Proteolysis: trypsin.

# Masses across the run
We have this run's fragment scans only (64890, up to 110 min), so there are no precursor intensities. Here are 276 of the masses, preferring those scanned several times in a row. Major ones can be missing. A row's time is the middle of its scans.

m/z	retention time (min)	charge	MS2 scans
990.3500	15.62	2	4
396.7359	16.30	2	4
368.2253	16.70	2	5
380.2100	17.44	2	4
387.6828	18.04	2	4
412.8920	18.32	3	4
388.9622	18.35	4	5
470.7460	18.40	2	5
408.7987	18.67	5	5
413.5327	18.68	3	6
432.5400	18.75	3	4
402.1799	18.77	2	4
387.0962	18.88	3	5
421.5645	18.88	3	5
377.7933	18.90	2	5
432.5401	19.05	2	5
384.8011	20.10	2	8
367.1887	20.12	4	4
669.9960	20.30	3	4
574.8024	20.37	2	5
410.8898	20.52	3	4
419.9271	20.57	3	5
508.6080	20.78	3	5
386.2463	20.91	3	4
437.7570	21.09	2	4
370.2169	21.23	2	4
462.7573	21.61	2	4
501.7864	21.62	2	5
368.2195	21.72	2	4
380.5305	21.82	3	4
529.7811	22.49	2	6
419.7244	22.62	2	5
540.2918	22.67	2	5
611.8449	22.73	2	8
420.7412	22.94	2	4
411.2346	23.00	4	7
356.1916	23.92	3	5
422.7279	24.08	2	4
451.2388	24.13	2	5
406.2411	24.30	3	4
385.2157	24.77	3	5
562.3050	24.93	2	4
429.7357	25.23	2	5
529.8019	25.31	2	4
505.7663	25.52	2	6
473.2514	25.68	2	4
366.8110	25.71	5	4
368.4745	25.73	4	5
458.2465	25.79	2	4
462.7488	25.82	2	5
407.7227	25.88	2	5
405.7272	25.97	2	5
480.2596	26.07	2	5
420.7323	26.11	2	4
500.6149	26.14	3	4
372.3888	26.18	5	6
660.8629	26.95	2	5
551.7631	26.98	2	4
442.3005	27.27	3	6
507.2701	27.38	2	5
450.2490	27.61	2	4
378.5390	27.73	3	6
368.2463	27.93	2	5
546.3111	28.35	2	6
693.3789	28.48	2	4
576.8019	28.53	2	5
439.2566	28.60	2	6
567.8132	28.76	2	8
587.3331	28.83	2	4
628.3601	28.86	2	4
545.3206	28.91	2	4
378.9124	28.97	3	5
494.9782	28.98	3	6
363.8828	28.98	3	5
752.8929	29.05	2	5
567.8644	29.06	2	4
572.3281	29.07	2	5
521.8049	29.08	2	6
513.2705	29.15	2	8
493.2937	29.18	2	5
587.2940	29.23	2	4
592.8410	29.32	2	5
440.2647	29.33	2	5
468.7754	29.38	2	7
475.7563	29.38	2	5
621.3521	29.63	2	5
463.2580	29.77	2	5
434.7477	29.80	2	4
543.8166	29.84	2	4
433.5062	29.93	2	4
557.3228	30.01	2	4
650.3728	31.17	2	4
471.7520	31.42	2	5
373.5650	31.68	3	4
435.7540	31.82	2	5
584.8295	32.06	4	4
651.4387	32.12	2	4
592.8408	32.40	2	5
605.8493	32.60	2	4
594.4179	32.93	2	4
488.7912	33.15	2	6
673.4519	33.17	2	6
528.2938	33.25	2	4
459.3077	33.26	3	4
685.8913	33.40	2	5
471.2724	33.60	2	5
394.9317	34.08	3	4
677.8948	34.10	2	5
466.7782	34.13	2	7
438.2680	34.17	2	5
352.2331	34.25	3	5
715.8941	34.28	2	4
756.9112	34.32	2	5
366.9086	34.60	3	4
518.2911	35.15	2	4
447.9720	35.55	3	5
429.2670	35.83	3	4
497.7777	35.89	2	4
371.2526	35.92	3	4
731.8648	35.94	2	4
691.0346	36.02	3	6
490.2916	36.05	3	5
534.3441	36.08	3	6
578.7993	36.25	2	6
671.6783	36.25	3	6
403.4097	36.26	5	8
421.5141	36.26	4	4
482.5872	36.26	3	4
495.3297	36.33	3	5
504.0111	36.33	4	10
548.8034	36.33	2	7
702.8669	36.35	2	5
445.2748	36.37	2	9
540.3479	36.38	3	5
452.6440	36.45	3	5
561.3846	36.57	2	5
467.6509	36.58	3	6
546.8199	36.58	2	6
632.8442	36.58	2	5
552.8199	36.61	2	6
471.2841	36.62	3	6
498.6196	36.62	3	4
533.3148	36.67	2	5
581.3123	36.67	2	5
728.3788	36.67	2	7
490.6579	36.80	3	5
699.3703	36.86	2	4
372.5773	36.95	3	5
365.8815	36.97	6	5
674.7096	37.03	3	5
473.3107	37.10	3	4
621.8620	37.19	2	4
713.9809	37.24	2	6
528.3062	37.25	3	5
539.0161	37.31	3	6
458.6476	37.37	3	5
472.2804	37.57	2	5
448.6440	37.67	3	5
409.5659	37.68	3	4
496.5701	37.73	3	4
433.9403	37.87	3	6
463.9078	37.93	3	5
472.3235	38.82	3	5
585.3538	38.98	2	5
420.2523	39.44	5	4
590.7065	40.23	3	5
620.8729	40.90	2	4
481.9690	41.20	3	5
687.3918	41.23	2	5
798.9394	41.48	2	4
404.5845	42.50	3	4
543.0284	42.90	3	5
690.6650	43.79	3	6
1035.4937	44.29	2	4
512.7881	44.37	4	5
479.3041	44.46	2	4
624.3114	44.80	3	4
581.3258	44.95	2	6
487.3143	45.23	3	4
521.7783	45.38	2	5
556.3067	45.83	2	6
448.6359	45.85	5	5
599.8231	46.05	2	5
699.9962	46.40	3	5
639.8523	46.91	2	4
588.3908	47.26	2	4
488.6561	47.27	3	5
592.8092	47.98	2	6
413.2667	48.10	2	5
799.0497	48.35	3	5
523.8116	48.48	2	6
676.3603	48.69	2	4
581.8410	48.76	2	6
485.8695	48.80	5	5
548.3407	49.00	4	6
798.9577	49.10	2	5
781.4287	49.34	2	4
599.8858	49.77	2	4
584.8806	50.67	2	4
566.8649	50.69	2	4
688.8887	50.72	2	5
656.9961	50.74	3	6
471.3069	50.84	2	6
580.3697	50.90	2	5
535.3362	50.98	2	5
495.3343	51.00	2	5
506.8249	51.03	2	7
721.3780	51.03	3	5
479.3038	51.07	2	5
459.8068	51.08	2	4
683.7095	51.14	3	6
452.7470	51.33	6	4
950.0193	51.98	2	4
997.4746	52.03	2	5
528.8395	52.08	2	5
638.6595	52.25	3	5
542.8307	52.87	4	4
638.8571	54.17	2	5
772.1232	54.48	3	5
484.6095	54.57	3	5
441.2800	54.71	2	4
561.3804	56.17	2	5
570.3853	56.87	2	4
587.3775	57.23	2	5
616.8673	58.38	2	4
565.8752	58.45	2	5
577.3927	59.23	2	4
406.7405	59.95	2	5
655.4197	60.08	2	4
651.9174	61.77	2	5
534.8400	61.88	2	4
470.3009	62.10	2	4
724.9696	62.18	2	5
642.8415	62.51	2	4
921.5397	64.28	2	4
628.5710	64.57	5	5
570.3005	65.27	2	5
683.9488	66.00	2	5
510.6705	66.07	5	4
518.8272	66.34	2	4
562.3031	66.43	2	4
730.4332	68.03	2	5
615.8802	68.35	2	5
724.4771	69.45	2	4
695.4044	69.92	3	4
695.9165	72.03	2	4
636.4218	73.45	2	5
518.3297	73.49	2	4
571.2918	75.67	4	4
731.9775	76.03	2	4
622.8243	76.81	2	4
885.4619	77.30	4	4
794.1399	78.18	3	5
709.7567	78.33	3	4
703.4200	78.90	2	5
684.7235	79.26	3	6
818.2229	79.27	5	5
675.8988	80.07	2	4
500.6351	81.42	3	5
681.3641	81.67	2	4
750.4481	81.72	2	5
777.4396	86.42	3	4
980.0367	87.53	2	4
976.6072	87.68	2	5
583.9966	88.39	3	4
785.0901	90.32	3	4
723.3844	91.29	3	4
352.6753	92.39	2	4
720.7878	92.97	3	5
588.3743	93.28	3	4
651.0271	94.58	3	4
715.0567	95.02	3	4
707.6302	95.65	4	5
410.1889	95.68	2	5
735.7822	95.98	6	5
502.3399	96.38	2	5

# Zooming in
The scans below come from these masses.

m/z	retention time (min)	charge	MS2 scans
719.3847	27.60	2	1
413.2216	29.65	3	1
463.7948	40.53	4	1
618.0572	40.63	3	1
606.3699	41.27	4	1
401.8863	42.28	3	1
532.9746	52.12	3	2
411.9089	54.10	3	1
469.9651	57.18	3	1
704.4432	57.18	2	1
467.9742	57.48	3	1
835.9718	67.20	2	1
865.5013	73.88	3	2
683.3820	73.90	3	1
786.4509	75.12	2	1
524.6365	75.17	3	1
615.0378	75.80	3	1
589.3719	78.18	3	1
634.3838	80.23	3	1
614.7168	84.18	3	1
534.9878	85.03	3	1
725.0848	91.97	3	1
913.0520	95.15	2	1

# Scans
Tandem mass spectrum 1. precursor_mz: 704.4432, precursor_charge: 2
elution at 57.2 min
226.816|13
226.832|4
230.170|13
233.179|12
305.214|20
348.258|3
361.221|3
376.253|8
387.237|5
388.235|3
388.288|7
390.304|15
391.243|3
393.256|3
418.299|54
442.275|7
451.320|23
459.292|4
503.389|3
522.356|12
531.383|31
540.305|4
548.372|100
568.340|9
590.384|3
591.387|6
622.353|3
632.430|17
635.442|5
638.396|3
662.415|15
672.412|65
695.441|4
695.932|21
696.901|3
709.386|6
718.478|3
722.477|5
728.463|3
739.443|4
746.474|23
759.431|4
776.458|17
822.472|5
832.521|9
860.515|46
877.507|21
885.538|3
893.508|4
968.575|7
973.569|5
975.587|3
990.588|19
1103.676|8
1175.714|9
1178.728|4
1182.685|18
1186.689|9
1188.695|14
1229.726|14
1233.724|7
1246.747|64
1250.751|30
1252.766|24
Proposed peptides: {"[+304.2071]-LLTNNPK[+304.2071]": "high, 99%"}
Interpreted peaks: 305.214: tag ion, 390.304: a1, 418.299: b1, 451.320: y1, 503.389: a2, 531.383: b2, 548.372: y2, 632.430: b3, 662.415: y3, 695.441: precursor-H2O²⁺, 695.932: precursor-NH3²⁺, 718.478: a4, 728.463: b4-H2O, 746.474: b4, 759.431: y4-NH3, 776.458: y4, 832.521: a5, 860.515: b5, 877.507: y5, 973.569: y6-NH3, 990.588: y6

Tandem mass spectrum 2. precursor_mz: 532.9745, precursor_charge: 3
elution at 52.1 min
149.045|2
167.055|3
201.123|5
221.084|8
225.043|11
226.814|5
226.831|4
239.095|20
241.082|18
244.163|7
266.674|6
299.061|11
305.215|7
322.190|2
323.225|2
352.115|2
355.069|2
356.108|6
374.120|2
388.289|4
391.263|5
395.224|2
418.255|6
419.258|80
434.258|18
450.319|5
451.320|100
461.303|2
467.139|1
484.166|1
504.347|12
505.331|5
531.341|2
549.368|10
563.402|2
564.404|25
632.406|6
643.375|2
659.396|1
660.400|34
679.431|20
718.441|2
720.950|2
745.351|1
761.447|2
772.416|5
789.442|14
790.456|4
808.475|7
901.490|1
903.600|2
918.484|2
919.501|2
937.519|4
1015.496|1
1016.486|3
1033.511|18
Proposed peptides: {"[+304.2071]-NLQEEDIK[+304.2071]": "high, 99%"}
Interpreted peaks: 305.215: tag ion, 356.108: int(EED-H2O), 374.120: int(EED), 391.263: a1, 419.258: b1, 451.320: y1, 504.347: a2, 564.404: y2, 632.406: a3, 643.375: b3-NH3, 660.400: b3, 679.431: y3, 761.447: a4, 772.416: b4-NH3, 789.442: b4, 790.456: y4-H2O, 808.475: y4, 918.484: b5, 919.501: y5-H2O, 937.519: y5, 1015.496: b6-H2O, 1016.486: b6-NH3, 1033.511: b6

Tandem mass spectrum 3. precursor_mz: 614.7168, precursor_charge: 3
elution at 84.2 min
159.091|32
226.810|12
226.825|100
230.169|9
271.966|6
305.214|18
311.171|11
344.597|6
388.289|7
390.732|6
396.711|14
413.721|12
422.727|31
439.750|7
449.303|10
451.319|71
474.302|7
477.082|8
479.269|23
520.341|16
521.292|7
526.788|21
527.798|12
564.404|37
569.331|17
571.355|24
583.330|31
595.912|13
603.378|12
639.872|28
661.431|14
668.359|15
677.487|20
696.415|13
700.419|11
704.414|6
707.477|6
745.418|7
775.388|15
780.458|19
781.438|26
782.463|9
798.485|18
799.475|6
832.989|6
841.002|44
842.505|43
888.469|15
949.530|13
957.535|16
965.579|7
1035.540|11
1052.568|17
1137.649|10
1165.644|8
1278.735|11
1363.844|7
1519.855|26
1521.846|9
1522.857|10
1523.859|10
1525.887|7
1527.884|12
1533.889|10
Proposed peptides: {"[+304.2071]-TDRDLFILLK[+304.2071]": "high, 99%"}
Interpreted peaks: 305.214: tag ion, 396.711: b4²⁺, 451.319: y1, 521.292: b2, 526.788: b6²⁺, 564.404: y2, 583.330: b7²⁺, 639.872: b8²⁺, 661.431: y8²⁺, 677.487: y3, 696.415: b9²⁺, 775.388: b4-NH3, 888.469: b5-NH3, 1035.540: b6-NH3, 1052.568: b6, 1165.644: b7, 1278.735: b8

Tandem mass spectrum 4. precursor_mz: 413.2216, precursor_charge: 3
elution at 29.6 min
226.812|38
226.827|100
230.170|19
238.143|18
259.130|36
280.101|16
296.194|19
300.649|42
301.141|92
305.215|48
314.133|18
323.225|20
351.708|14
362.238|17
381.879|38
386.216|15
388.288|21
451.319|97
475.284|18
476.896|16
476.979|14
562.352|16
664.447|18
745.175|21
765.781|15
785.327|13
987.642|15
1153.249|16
Proposed peptides: no confident match

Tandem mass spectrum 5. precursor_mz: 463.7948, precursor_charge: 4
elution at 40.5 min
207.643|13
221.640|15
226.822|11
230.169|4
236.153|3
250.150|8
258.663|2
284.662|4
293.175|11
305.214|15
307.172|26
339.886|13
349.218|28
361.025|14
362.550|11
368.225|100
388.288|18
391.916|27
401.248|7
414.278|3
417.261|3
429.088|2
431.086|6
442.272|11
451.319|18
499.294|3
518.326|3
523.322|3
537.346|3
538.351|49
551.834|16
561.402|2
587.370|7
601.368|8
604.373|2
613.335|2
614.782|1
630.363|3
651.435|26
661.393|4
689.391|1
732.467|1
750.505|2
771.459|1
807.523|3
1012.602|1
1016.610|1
Proposed peptides: {"[+304.2071]-HGNK[+304.2071]GVISK[+304.2071]": "high, 99%"}
Interpreted peaks: 221.640: b1²⁺, 250.150: b2²⁺, 305.214: tag ion, 307.172: b3²⁺, 349.218: b4³⁺, 368.225: b5³⁺, 401.248: b6³⁺, 414.278: a1, 442.272: b1, 451.319: y1, 499.294: b2, 523.322: b4²⁺, 538.351: y2, 551.834: b5²⁺, 601.368: b6²⁺, 604.373: int(GNK[+304.2071]), 613.335: b3, 651.435: y3, 661.393: int(GNK[+304.2071]G), 750.505: y4, 807.523: y5

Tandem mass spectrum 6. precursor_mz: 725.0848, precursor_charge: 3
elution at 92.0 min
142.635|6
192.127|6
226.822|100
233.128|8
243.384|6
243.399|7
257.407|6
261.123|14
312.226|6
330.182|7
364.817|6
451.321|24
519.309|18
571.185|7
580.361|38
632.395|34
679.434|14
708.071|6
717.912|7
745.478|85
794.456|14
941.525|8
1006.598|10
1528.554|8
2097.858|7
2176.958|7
Proposed peptides: {"[+304.2071]-VDLLPYLNFDVEK[+304.2071]": "high, 99%"}
Interpreted peaks: 233.128: int(PY-CO), 261.123: int(PY), 451.321: y1, 519.309: b2, 580.361: y2, 632.395: b3, 679.434: y3, 745.478: b4, 794.456: y4, 941.525: y5

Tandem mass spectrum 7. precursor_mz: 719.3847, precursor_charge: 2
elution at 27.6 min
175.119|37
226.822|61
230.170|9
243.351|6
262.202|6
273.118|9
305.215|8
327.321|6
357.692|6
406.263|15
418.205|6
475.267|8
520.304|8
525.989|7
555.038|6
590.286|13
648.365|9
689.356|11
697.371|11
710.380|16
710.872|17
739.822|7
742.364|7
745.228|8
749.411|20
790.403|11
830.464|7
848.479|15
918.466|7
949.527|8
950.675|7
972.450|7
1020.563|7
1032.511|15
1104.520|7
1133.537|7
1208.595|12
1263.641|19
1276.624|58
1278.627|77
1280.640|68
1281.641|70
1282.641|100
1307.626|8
Proposed peptides: {"[+304.2071]-TNQTVTAQDR": "high, 99%"}
Interpreted peaks: 175.119: y1, 273.118: y2-NH3, 305.215: tag ion, 406.263: b1, 418.205: y3, 520.304: b2, 590.286: y5, 648.365: b3, 689.356: y6, 710.380: precursor-H2O²⁺, 710.872: precursor-NH3²⁺, 749.411: b4, 790.403: y7, 830.464: b5-H2O, 848.479: b5, 918.466: y8, 949.527: b6, 1020.563: b7, 1032.511: y9, 1263.641: b9

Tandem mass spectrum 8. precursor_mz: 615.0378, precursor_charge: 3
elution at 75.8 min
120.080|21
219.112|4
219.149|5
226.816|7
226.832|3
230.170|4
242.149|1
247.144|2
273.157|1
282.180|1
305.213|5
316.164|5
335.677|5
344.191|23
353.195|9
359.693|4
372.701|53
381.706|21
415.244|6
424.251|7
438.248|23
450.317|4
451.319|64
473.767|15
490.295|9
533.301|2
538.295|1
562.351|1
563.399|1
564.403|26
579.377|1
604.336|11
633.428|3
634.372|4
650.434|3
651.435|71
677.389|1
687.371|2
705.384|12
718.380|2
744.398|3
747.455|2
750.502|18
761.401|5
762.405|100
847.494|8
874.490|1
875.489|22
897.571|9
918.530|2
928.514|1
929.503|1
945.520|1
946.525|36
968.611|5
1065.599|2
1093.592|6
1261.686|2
Proposed peptides: {"[+304.2071]-GQNTGIAFVSLK[+304.2071]": "high, 99%"}
Interpreted peaks: 120.080: F immonium, 219.112: int(AF), 219.149: int(FV-CO), 242.149: int(GIA), 247.144: int(FV), 305.213: tag ion, 451.319: y1, 490.295: b2, 564.403: y2, 604.336: b3, 633.428: y3-H2O, 651.435: y3, 677.389: a4, 687.371: b4-H2O, 705.384: b4, 744.398: b5-H2O, 750.502: y4, 762.405: b5, 847.494: a6, 875.489: b6, 897.571: y5, 918.530: a7, 928.514: b7-H2O, 929.503: b7-NH3, 946.525: b7, 968.611: y6, 1065.599: a8, 1093.592: b8, 1261.686: b10-H2O

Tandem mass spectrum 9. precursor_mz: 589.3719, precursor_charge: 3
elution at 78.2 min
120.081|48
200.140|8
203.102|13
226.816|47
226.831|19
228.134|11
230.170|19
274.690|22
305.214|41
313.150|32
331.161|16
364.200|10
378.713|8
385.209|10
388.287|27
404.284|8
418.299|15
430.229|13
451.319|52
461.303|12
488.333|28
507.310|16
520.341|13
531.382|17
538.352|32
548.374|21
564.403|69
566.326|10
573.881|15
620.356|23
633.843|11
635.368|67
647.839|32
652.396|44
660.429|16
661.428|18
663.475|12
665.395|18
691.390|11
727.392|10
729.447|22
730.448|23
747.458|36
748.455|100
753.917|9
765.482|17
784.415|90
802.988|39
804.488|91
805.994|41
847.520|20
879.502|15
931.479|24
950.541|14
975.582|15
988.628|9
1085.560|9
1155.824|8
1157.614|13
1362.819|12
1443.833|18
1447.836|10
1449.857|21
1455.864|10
Proposed peptides: {"[+304.2071]-VTDALIEK[+304.2071]LR": "fairly high, 90%"}
Interpreted peaks: 305.214: tag ion, 404.284: b1, 538.352: y6²⁺, 573.881: y7²⁺, 620.356: b3, 691.390: b4, 804.488: b5, 1362.819: y9

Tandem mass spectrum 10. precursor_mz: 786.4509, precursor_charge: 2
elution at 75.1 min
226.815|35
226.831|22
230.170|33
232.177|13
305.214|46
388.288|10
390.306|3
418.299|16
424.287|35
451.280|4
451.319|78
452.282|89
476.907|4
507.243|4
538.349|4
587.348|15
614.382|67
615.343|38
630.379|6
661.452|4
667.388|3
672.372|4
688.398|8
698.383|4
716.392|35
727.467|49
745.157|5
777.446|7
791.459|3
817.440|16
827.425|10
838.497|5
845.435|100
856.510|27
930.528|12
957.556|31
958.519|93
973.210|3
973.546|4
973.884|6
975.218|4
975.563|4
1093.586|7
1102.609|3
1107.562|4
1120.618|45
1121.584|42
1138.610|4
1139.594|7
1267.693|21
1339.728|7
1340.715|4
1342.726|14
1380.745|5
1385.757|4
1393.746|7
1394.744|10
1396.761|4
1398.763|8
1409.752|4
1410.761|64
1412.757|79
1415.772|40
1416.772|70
Proposed peptides: {"[+304.2071]-FYTELYK[+304.2071]": "high, 99%"}
Interpreted peaks: 305.214: tag ion, 424.287: a1, 451.319: y1, 452.282: b1, 507.243: int(YTEL), 587.348: a2, 614.382: y2, 615.343: b2, 688.398: a3, 698.383: b3-H2O, 716.392: b3, 727.467: y3, 777.446: precursor-H2O²⁺, 817.440: a4, 827.425: b4-H2O, 838.497: y4-H2O, 845.435: b4, 856.510: y4, 930.528: a5, 957.556: y5, 958.519: b5, 1093.586: a6, 1102.609: y6-H2O, 1120.618: y6, 1121.584: b6

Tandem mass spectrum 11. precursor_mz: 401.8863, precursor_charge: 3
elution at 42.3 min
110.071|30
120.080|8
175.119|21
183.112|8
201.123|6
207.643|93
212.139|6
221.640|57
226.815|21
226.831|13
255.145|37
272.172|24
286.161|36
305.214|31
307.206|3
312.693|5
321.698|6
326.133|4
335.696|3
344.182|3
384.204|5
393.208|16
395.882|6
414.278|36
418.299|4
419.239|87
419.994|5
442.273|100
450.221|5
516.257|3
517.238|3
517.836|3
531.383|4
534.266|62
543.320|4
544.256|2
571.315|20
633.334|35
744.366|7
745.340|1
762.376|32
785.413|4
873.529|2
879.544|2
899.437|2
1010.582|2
Proposed peptides: {"[+304.2071]-HEVDFPR": "high, 99%"}
Interpreted peaks: 110.071: H immonium, 120.080: F immonium, 175.119: y1, 221.640: b1²⁺, 255.145: y2-NH3, 272.172: y2, 286.161: b2²⁺, 305.214: tag ion, 335.696: b3²⁺, 384.204: b4-H2O²⁺, 393.208: b4²⁺, 395.882: precursor-H2O³⁺, 414.278: a1, 419.239: y3, 442.273: b1, 516.257: y4-H2O, 517.238: y4-NH3, 534.266: y4, 543.320: a2, 571.315: b2, 633.334: y5, 744.366: y6-H2O, 762.376: y6, 785.413: b4

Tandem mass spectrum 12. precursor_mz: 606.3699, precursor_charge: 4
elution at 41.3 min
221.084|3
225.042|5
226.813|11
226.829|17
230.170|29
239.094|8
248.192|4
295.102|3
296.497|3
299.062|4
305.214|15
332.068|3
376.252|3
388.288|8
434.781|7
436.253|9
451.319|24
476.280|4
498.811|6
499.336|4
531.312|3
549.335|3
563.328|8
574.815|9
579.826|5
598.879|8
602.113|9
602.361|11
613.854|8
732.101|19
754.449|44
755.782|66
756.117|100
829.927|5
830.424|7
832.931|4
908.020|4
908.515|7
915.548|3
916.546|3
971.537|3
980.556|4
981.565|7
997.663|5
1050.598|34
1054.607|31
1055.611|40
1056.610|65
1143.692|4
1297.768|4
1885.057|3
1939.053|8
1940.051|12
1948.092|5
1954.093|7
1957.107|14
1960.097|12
Proposed peptides: {"[+304.2071]-MK[+304.2071]QETAQNK[+304.2071]K[+304.2071]": "fairly high, 90%"}
Interpreted peaks: 305.214: tag ion, 434.781: b2²⁺, 436.253: b1, 451.319: y1, 476.280: y7³⁺, 498.811: b3²⁺, 499.336: y3²⁺, 563.328: b4²⁺, 598.879: y5²⁺, 602.113: precursor-NH3⁴⁺, 602.361: precursor-NH3⁴⁺ M+1, 613.854: b5²⁺, 997.663: y3

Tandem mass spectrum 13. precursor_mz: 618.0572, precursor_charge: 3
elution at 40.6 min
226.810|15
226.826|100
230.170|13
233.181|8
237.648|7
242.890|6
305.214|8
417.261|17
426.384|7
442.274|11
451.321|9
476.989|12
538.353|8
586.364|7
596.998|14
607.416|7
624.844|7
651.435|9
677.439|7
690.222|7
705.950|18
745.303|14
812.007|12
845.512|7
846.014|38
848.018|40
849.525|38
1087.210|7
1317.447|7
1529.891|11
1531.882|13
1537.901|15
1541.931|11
The same neutral mass as scan 5, in a different charge state and at about the same time. The peaks in common include that scan's b1, y1, y2 and y3.
Proposed peptides: {"[+304.2071]-HGNK[+304.2071]GVISK[+304.2071]": "fairly high, 90%"}
Interpreted peaks: 305.214: tag ion, 442.274: b1, 451.321: y1, 538.353: y2, 651.435: y3, 677.439: y7²⁺, 705.950: y8²⁺

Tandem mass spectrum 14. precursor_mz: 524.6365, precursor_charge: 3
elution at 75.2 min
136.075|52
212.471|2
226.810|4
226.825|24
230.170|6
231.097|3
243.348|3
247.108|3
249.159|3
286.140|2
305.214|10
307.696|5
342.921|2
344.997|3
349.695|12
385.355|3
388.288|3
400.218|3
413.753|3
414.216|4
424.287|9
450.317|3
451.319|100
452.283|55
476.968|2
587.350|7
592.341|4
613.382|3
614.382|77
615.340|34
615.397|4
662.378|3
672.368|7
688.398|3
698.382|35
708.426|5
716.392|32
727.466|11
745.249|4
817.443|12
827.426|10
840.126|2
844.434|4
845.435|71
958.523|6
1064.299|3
The same neutral mass as scan 10, in a different charge state and at about the same time. Shared peaks include scan 10's b1, b2, b3, b4, b5, y1, y2 and y3.
Proposed peptides: {"[+304.2071]-FYTELYK[+304.2071]": "high, 99%"}
Interpreted peaks: 136.075: Y immonium, 231.097: int(TE), 305.214: tag ion, 307.696: y2²⁺, 424.287: a1, 451.319: y1, 452.283: b1, 587.350: a2, 614.382: y2, 615.340: b2, 688.398: a3, 698.382: b3-H2O, 716.392: b3, 727.466: y3, 817.443: a4, 827.426: b4-H2O, 845.435: b4, 958.523: b5

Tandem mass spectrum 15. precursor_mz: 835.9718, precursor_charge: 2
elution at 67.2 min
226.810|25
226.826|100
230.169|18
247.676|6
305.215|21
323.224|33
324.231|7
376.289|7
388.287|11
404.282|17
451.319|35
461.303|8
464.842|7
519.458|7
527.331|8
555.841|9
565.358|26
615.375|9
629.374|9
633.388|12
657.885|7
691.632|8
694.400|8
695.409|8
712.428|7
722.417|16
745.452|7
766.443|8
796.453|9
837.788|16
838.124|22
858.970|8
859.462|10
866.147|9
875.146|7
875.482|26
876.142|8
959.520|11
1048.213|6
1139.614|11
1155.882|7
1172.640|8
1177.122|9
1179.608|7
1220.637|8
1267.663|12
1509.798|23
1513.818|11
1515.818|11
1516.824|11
Proposed peptides: {"[+304.2071]-VGATYYFNK[+304.2071]": "high, 99%"}
Interpreted peaks: 305.215: tag ion, 376.289: a1, 404.282: b1, 451.319: y1, 461.303: b2, 565.358: y2, 615.375: b4-H2O, 633.388: b4, 695.409: y3-NH3, 712.428: y3, 796.453: b5, 875.482: y4, 959.520: b6, 1139.614: y6, 1220.637: b8, 1267.663: y8

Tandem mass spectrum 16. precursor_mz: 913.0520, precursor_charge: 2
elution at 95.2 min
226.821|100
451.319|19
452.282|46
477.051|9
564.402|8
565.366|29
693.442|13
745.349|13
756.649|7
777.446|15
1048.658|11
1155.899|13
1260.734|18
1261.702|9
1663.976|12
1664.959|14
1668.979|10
Proposed peptides: {"[+304.2071]-FLPDLLEELK[+304.2071]": "high, 99%"}
Interpreted peaks: 451.319: y1, 452.282: b1, 564.402: y2, 565.366: b2, 693.442: y3, 777.446: b4, 1048.658: y6, 1260.734: y8, 1261.702: b8

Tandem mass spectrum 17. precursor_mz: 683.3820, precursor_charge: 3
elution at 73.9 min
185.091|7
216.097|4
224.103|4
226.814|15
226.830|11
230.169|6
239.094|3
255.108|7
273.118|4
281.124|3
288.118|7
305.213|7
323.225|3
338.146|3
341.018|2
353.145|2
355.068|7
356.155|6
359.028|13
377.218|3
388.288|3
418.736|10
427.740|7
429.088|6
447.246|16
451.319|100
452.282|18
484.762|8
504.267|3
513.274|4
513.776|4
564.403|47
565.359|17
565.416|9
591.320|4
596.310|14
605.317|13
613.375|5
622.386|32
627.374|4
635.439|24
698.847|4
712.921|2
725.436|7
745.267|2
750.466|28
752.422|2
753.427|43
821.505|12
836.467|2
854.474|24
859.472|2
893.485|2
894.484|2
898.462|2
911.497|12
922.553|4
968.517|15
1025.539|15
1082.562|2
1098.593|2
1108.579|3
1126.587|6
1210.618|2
Proposed peptides: {"[+304.2071]-FIGMTGGGTTADAIK[+304.2071]": "high, 99%"}
Interpreted peaks: 216.097: int(TGG), 273.118: int(TGGG), 288.118: int(TAD), 305.213: tag ion, 451.319: y1, 452.282: b1, 564.403: y2, 622.386: b3, 635.439: y3, 725.436: a4, 750.466: y4, 753.427: b4, 821.505: y5, 836.467: b5-H2O, 854.474: b5, 893.485: b6-H2O, 911.497: b6, 922.553: y6, 968.517: b7, 1025.539: b8, 1098.593: a9, 1108.579: b9-H2O, 1126.587: b9

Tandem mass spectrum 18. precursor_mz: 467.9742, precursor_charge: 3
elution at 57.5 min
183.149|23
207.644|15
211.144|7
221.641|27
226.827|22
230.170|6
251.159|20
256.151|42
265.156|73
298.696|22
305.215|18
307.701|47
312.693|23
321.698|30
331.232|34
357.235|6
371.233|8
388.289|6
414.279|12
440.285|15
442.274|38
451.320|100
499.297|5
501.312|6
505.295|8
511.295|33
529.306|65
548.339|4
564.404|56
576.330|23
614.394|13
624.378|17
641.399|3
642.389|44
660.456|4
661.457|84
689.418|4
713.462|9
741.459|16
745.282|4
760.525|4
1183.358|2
Proposed peptides: {"[+304.2071]-HSLVPLK[+304.2071]": "high, 99%"}
Interpreted peaks: 183.149: int(PL-CO), 211.144: int(PL), 221.641: b1²⁺, 256.151: b2-H2O²⁺, 265.156: b2²⁺, 305.215: tag ion, 312.693: b3-H2O²⁺, 321.698: b3²⁺, 331.232: y3²⁺, 371.233: b4²⁺, 414.279: a1, 442.274: b1, 451.320: y1, 501.312: a2, 511.295: b2-H2O, 529.306: b2, 564.404: y2, 614.394: a3, 624.378: b3-H2O, 642.389: b3, 661.457: y3, 713.462: a4, 741.459: b4, 760.525: y4

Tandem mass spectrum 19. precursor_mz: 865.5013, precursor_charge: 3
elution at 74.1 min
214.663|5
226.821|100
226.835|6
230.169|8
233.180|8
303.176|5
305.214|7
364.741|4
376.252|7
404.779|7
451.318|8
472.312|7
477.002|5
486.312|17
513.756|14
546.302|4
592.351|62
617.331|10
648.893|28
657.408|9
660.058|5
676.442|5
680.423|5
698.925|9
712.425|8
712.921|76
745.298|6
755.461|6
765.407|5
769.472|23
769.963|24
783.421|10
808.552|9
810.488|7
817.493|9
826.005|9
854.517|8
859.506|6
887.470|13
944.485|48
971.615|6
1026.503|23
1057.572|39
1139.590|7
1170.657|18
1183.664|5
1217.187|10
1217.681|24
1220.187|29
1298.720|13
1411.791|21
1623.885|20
Proposed peptides: {"[+304.2071]-AK[+304.2071]YPDLQIIGGNVATAAGAR": "high, 99%"}
Interpreted peaks: 303.176: y3, 305.214: tag ion, 376.252: b1, 404.779: b2²⁺, 486.312: b3²⁺, 546.302: y6, 592.351: b5²⁺, 617.331: y7, 648.893: b6²⁺, 712.921: b7²⁺, 769.472: b8²⁺, 808.552: b2, 817.493: b9-NH3²⁺, 826.005: b9²⁺, 854.517: b10²⁺, 859.506: precursor-H2O³⁺, 887.470: y10, 944.485: y11, 971.615: b3, 1057.572: y12, 1170.657: y13, 1298.720: y14, 1411.791: y15, 1623.885: y17

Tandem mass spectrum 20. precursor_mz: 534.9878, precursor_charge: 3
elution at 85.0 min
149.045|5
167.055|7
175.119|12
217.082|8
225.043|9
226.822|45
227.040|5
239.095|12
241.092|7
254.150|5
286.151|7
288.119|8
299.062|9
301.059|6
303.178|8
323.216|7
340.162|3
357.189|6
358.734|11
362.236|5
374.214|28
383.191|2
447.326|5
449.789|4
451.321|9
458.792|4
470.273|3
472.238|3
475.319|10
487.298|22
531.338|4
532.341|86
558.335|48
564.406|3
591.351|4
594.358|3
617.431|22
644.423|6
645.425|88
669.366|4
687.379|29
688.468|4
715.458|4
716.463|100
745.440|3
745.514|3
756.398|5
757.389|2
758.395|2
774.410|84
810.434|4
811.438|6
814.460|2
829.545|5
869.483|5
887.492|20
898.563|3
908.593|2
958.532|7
Proposed peptides: {"[+304.2071]-GLGLALSEALAQR": "high, 99%"}
Interpreted peaks: 175.119: y1, 217.082: int(SE), 286.151: y2-NH3, 288.119: int(SEA), 303.178: y2, 357.189: y3-NH3, 362.236: b1, 374.214: y3, 447.326: a2, 470.273: y4-NH3, 475.319: b2, 487.298: y4, 532.341: b3, 558.335: y5, 617.431: a4, 645.425: b4, 669.366: y6-H2O, 687.379: y6, 688.468: a5, 716.463: b5, 756.398: y7-H2O, 757.389: y7-NH3, 774.410: y7, 829.545: b6, 869.483: y8-H2O, 887.492: y8, 898.563: b7-H2O, 958.532: y9

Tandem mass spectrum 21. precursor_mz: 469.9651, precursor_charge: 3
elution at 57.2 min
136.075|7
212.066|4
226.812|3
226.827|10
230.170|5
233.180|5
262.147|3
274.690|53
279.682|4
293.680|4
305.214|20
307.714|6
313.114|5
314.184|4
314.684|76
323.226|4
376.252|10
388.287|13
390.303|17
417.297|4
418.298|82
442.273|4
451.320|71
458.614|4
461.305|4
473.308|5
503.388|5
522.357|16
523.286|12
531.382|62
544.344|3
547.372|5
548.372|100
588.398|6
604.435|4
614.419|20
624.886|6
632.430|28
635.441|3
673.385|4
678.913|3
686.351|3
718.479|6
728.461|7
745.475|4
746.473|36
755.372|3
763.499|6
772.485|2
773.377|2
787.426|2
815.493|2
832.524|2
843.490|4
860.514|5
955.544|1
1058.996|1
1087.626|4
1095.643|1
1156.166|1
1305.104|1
Same neutral mass as scan 1, in a different charge state and at about the same time. The peaks in common include that scan's b1, b2, b3, b4, b5, y1 and y2.
Proposed peptides: {"[+304.2071]-LLTNNPK[+304.2071]": "high, 98%"}
Interpreted peaks: 274.690: y2²⁺, 305.214: tag ion, 390.303: a1, 418.298: b1, 451.320: y1, 503.388: a2, 531.382: b2, 548.372: y2, 604.435: a3, 614.419: b3-H2O, 632.430: b3, 718.479: a4, 728.461: b4-H2O, 746.473: b4, 832.524: a5, 843.490: b5-NH3, 860.514: b5

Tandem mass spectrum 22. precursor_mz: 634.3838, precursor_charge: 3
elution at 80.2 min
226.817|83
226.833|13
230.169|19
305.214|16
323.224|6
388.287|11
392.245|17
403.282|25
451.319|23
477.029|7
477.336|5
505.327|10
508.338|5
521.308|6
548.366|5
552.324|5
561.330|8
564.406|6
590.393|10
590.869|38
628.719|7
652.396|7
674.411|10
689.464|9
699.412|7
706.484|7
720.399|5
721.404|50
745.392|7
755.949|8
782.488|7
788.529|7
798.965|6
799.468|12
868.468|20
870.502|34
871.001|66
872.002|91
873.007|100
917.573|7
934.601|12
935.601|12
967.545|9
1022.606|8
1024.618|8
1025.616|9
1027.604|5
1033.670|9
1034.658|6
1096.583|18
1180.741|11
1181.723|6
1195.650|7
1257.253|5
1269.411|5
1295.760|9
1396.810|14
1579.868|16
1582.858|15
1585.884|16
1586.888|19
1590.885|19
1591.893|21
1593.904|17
Proposed peptides: {"[+304.2071]-SITDFVEVVK[+304.2071]R": "high, 99%"}
Interpreted peaks: 305.214: tag ion, 392.245: b1, 403.282: y4²⁺, 477.336: a2, 505.327: b2, 508.338: y6-H2O²⁺, 590.393: y2-NH3, 590.869: y7²⁺, 689.464: y3-NH3, 706.484: y3, 721.404: b4, 788.529: y4-NH3, 868.468: b5, 917.573: y5-NH3, 934.601: y5, 935.601: y5 M+1, 967.545: b6, 1033.670: y6, 1096.583: b7, 1180.741: y7, 1195.650: b8, 1295.760: y8, 1396.810: y9

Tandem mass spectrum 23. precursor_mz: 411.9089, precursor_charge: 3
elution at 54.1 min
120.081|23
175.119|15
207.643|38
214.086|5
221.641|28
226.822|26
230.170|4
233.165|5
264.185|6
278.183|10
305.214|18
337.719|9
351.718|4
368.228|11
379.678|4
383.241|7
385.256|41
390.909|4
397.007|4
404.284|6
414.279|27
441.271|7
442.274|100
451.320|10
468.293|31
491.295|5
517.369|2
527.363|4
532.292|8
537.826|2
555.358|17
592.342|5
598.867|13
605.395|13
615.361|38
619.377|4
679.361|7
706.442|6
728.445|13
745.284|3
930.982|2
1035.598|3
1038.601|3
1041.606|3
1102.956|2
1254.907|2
Proposed peptides: {"[+304.2071]-HLFM[+15.9949]PIR": "high, 98%"}
Interpreted peaks: 120.081: F immonium, 175.119: y1, 221.641: b1²⁺, 278.183: b2²⁺, 305.214: tag ion, 351.718: b3²⁺, 368.228: y3-NH3, 385.256: y3, 414.279: a1, 442.274: b1, 468.293: y4-CH4SO, 527.363: a2, 532.292: y4, 555.358: b2, 615.361: y5-CH4SO, 679.361: y5, 728.445: y6-CH4SO

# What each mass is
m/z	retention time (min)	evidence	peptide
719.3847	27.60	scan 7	[+304.2071]-TNQTVTAQDR
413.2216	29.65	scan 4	no label
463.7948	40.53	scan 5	[+304.2071]-HGNK[+304.2071]GVISK[+304.2071]
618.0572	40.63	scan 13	[+304.2071]-HGNK[+304.2071]GVISK[+304.2071]
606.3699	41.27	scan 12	[+304.2071]-MK[+304.2071]QETAQNK[+304.2071]K[+304.2071]
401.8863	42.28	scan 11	[+304.2071]-HEVDFPR
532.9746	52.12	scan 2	[+304.2071]-NLQEEDIK[+304.2071]
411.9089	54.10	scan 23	[+304.2071]-HLFM[+15.9949]PIR
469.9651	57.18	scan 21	[+304.2071]-LLTNNPK[+304.2071]
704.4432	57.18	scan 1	[+304.2071]-LLTNNPK[+304.2071]
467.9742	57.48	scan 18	[+304.2071]-HSLVPLK[+304.2071]
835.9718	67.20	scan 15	[+304.2071]-VGATYYFNK[+304.2071]
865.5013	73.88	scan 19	[+304.2071]-AK[+304.2071]YPDLQIIGGNVATAAGAR
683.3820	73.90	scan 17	[+304.2071]-FIGMTGGGTTADAIK[+304.2071]
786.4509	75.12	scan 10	[+304.2071]-FYTELYK[+304.2071]
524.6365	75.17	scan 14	[+304.2071]-FYTELYK[+304.2071]
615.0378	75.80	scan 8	[+304.2071]-GQNTGIAFVSLK[+304.2071]
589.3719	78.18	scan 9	[+304.2071]-VTDALIEK[+304.2071]LR
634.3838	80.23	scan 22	[+304.2071]-SITDFVEVVK[+304.2071]R
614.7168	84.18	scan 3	[+304.2071]-TDRDLFILLK[+304.2071]
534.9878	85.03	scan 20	[+304.2071]-GLGLALSEALAQR
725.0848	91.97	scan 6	[+304.2071]-VDLLPYLNFDVEK[+304.2071]
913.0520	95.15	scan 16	[+304.2071]-FLPDLLEELK[+304.2071]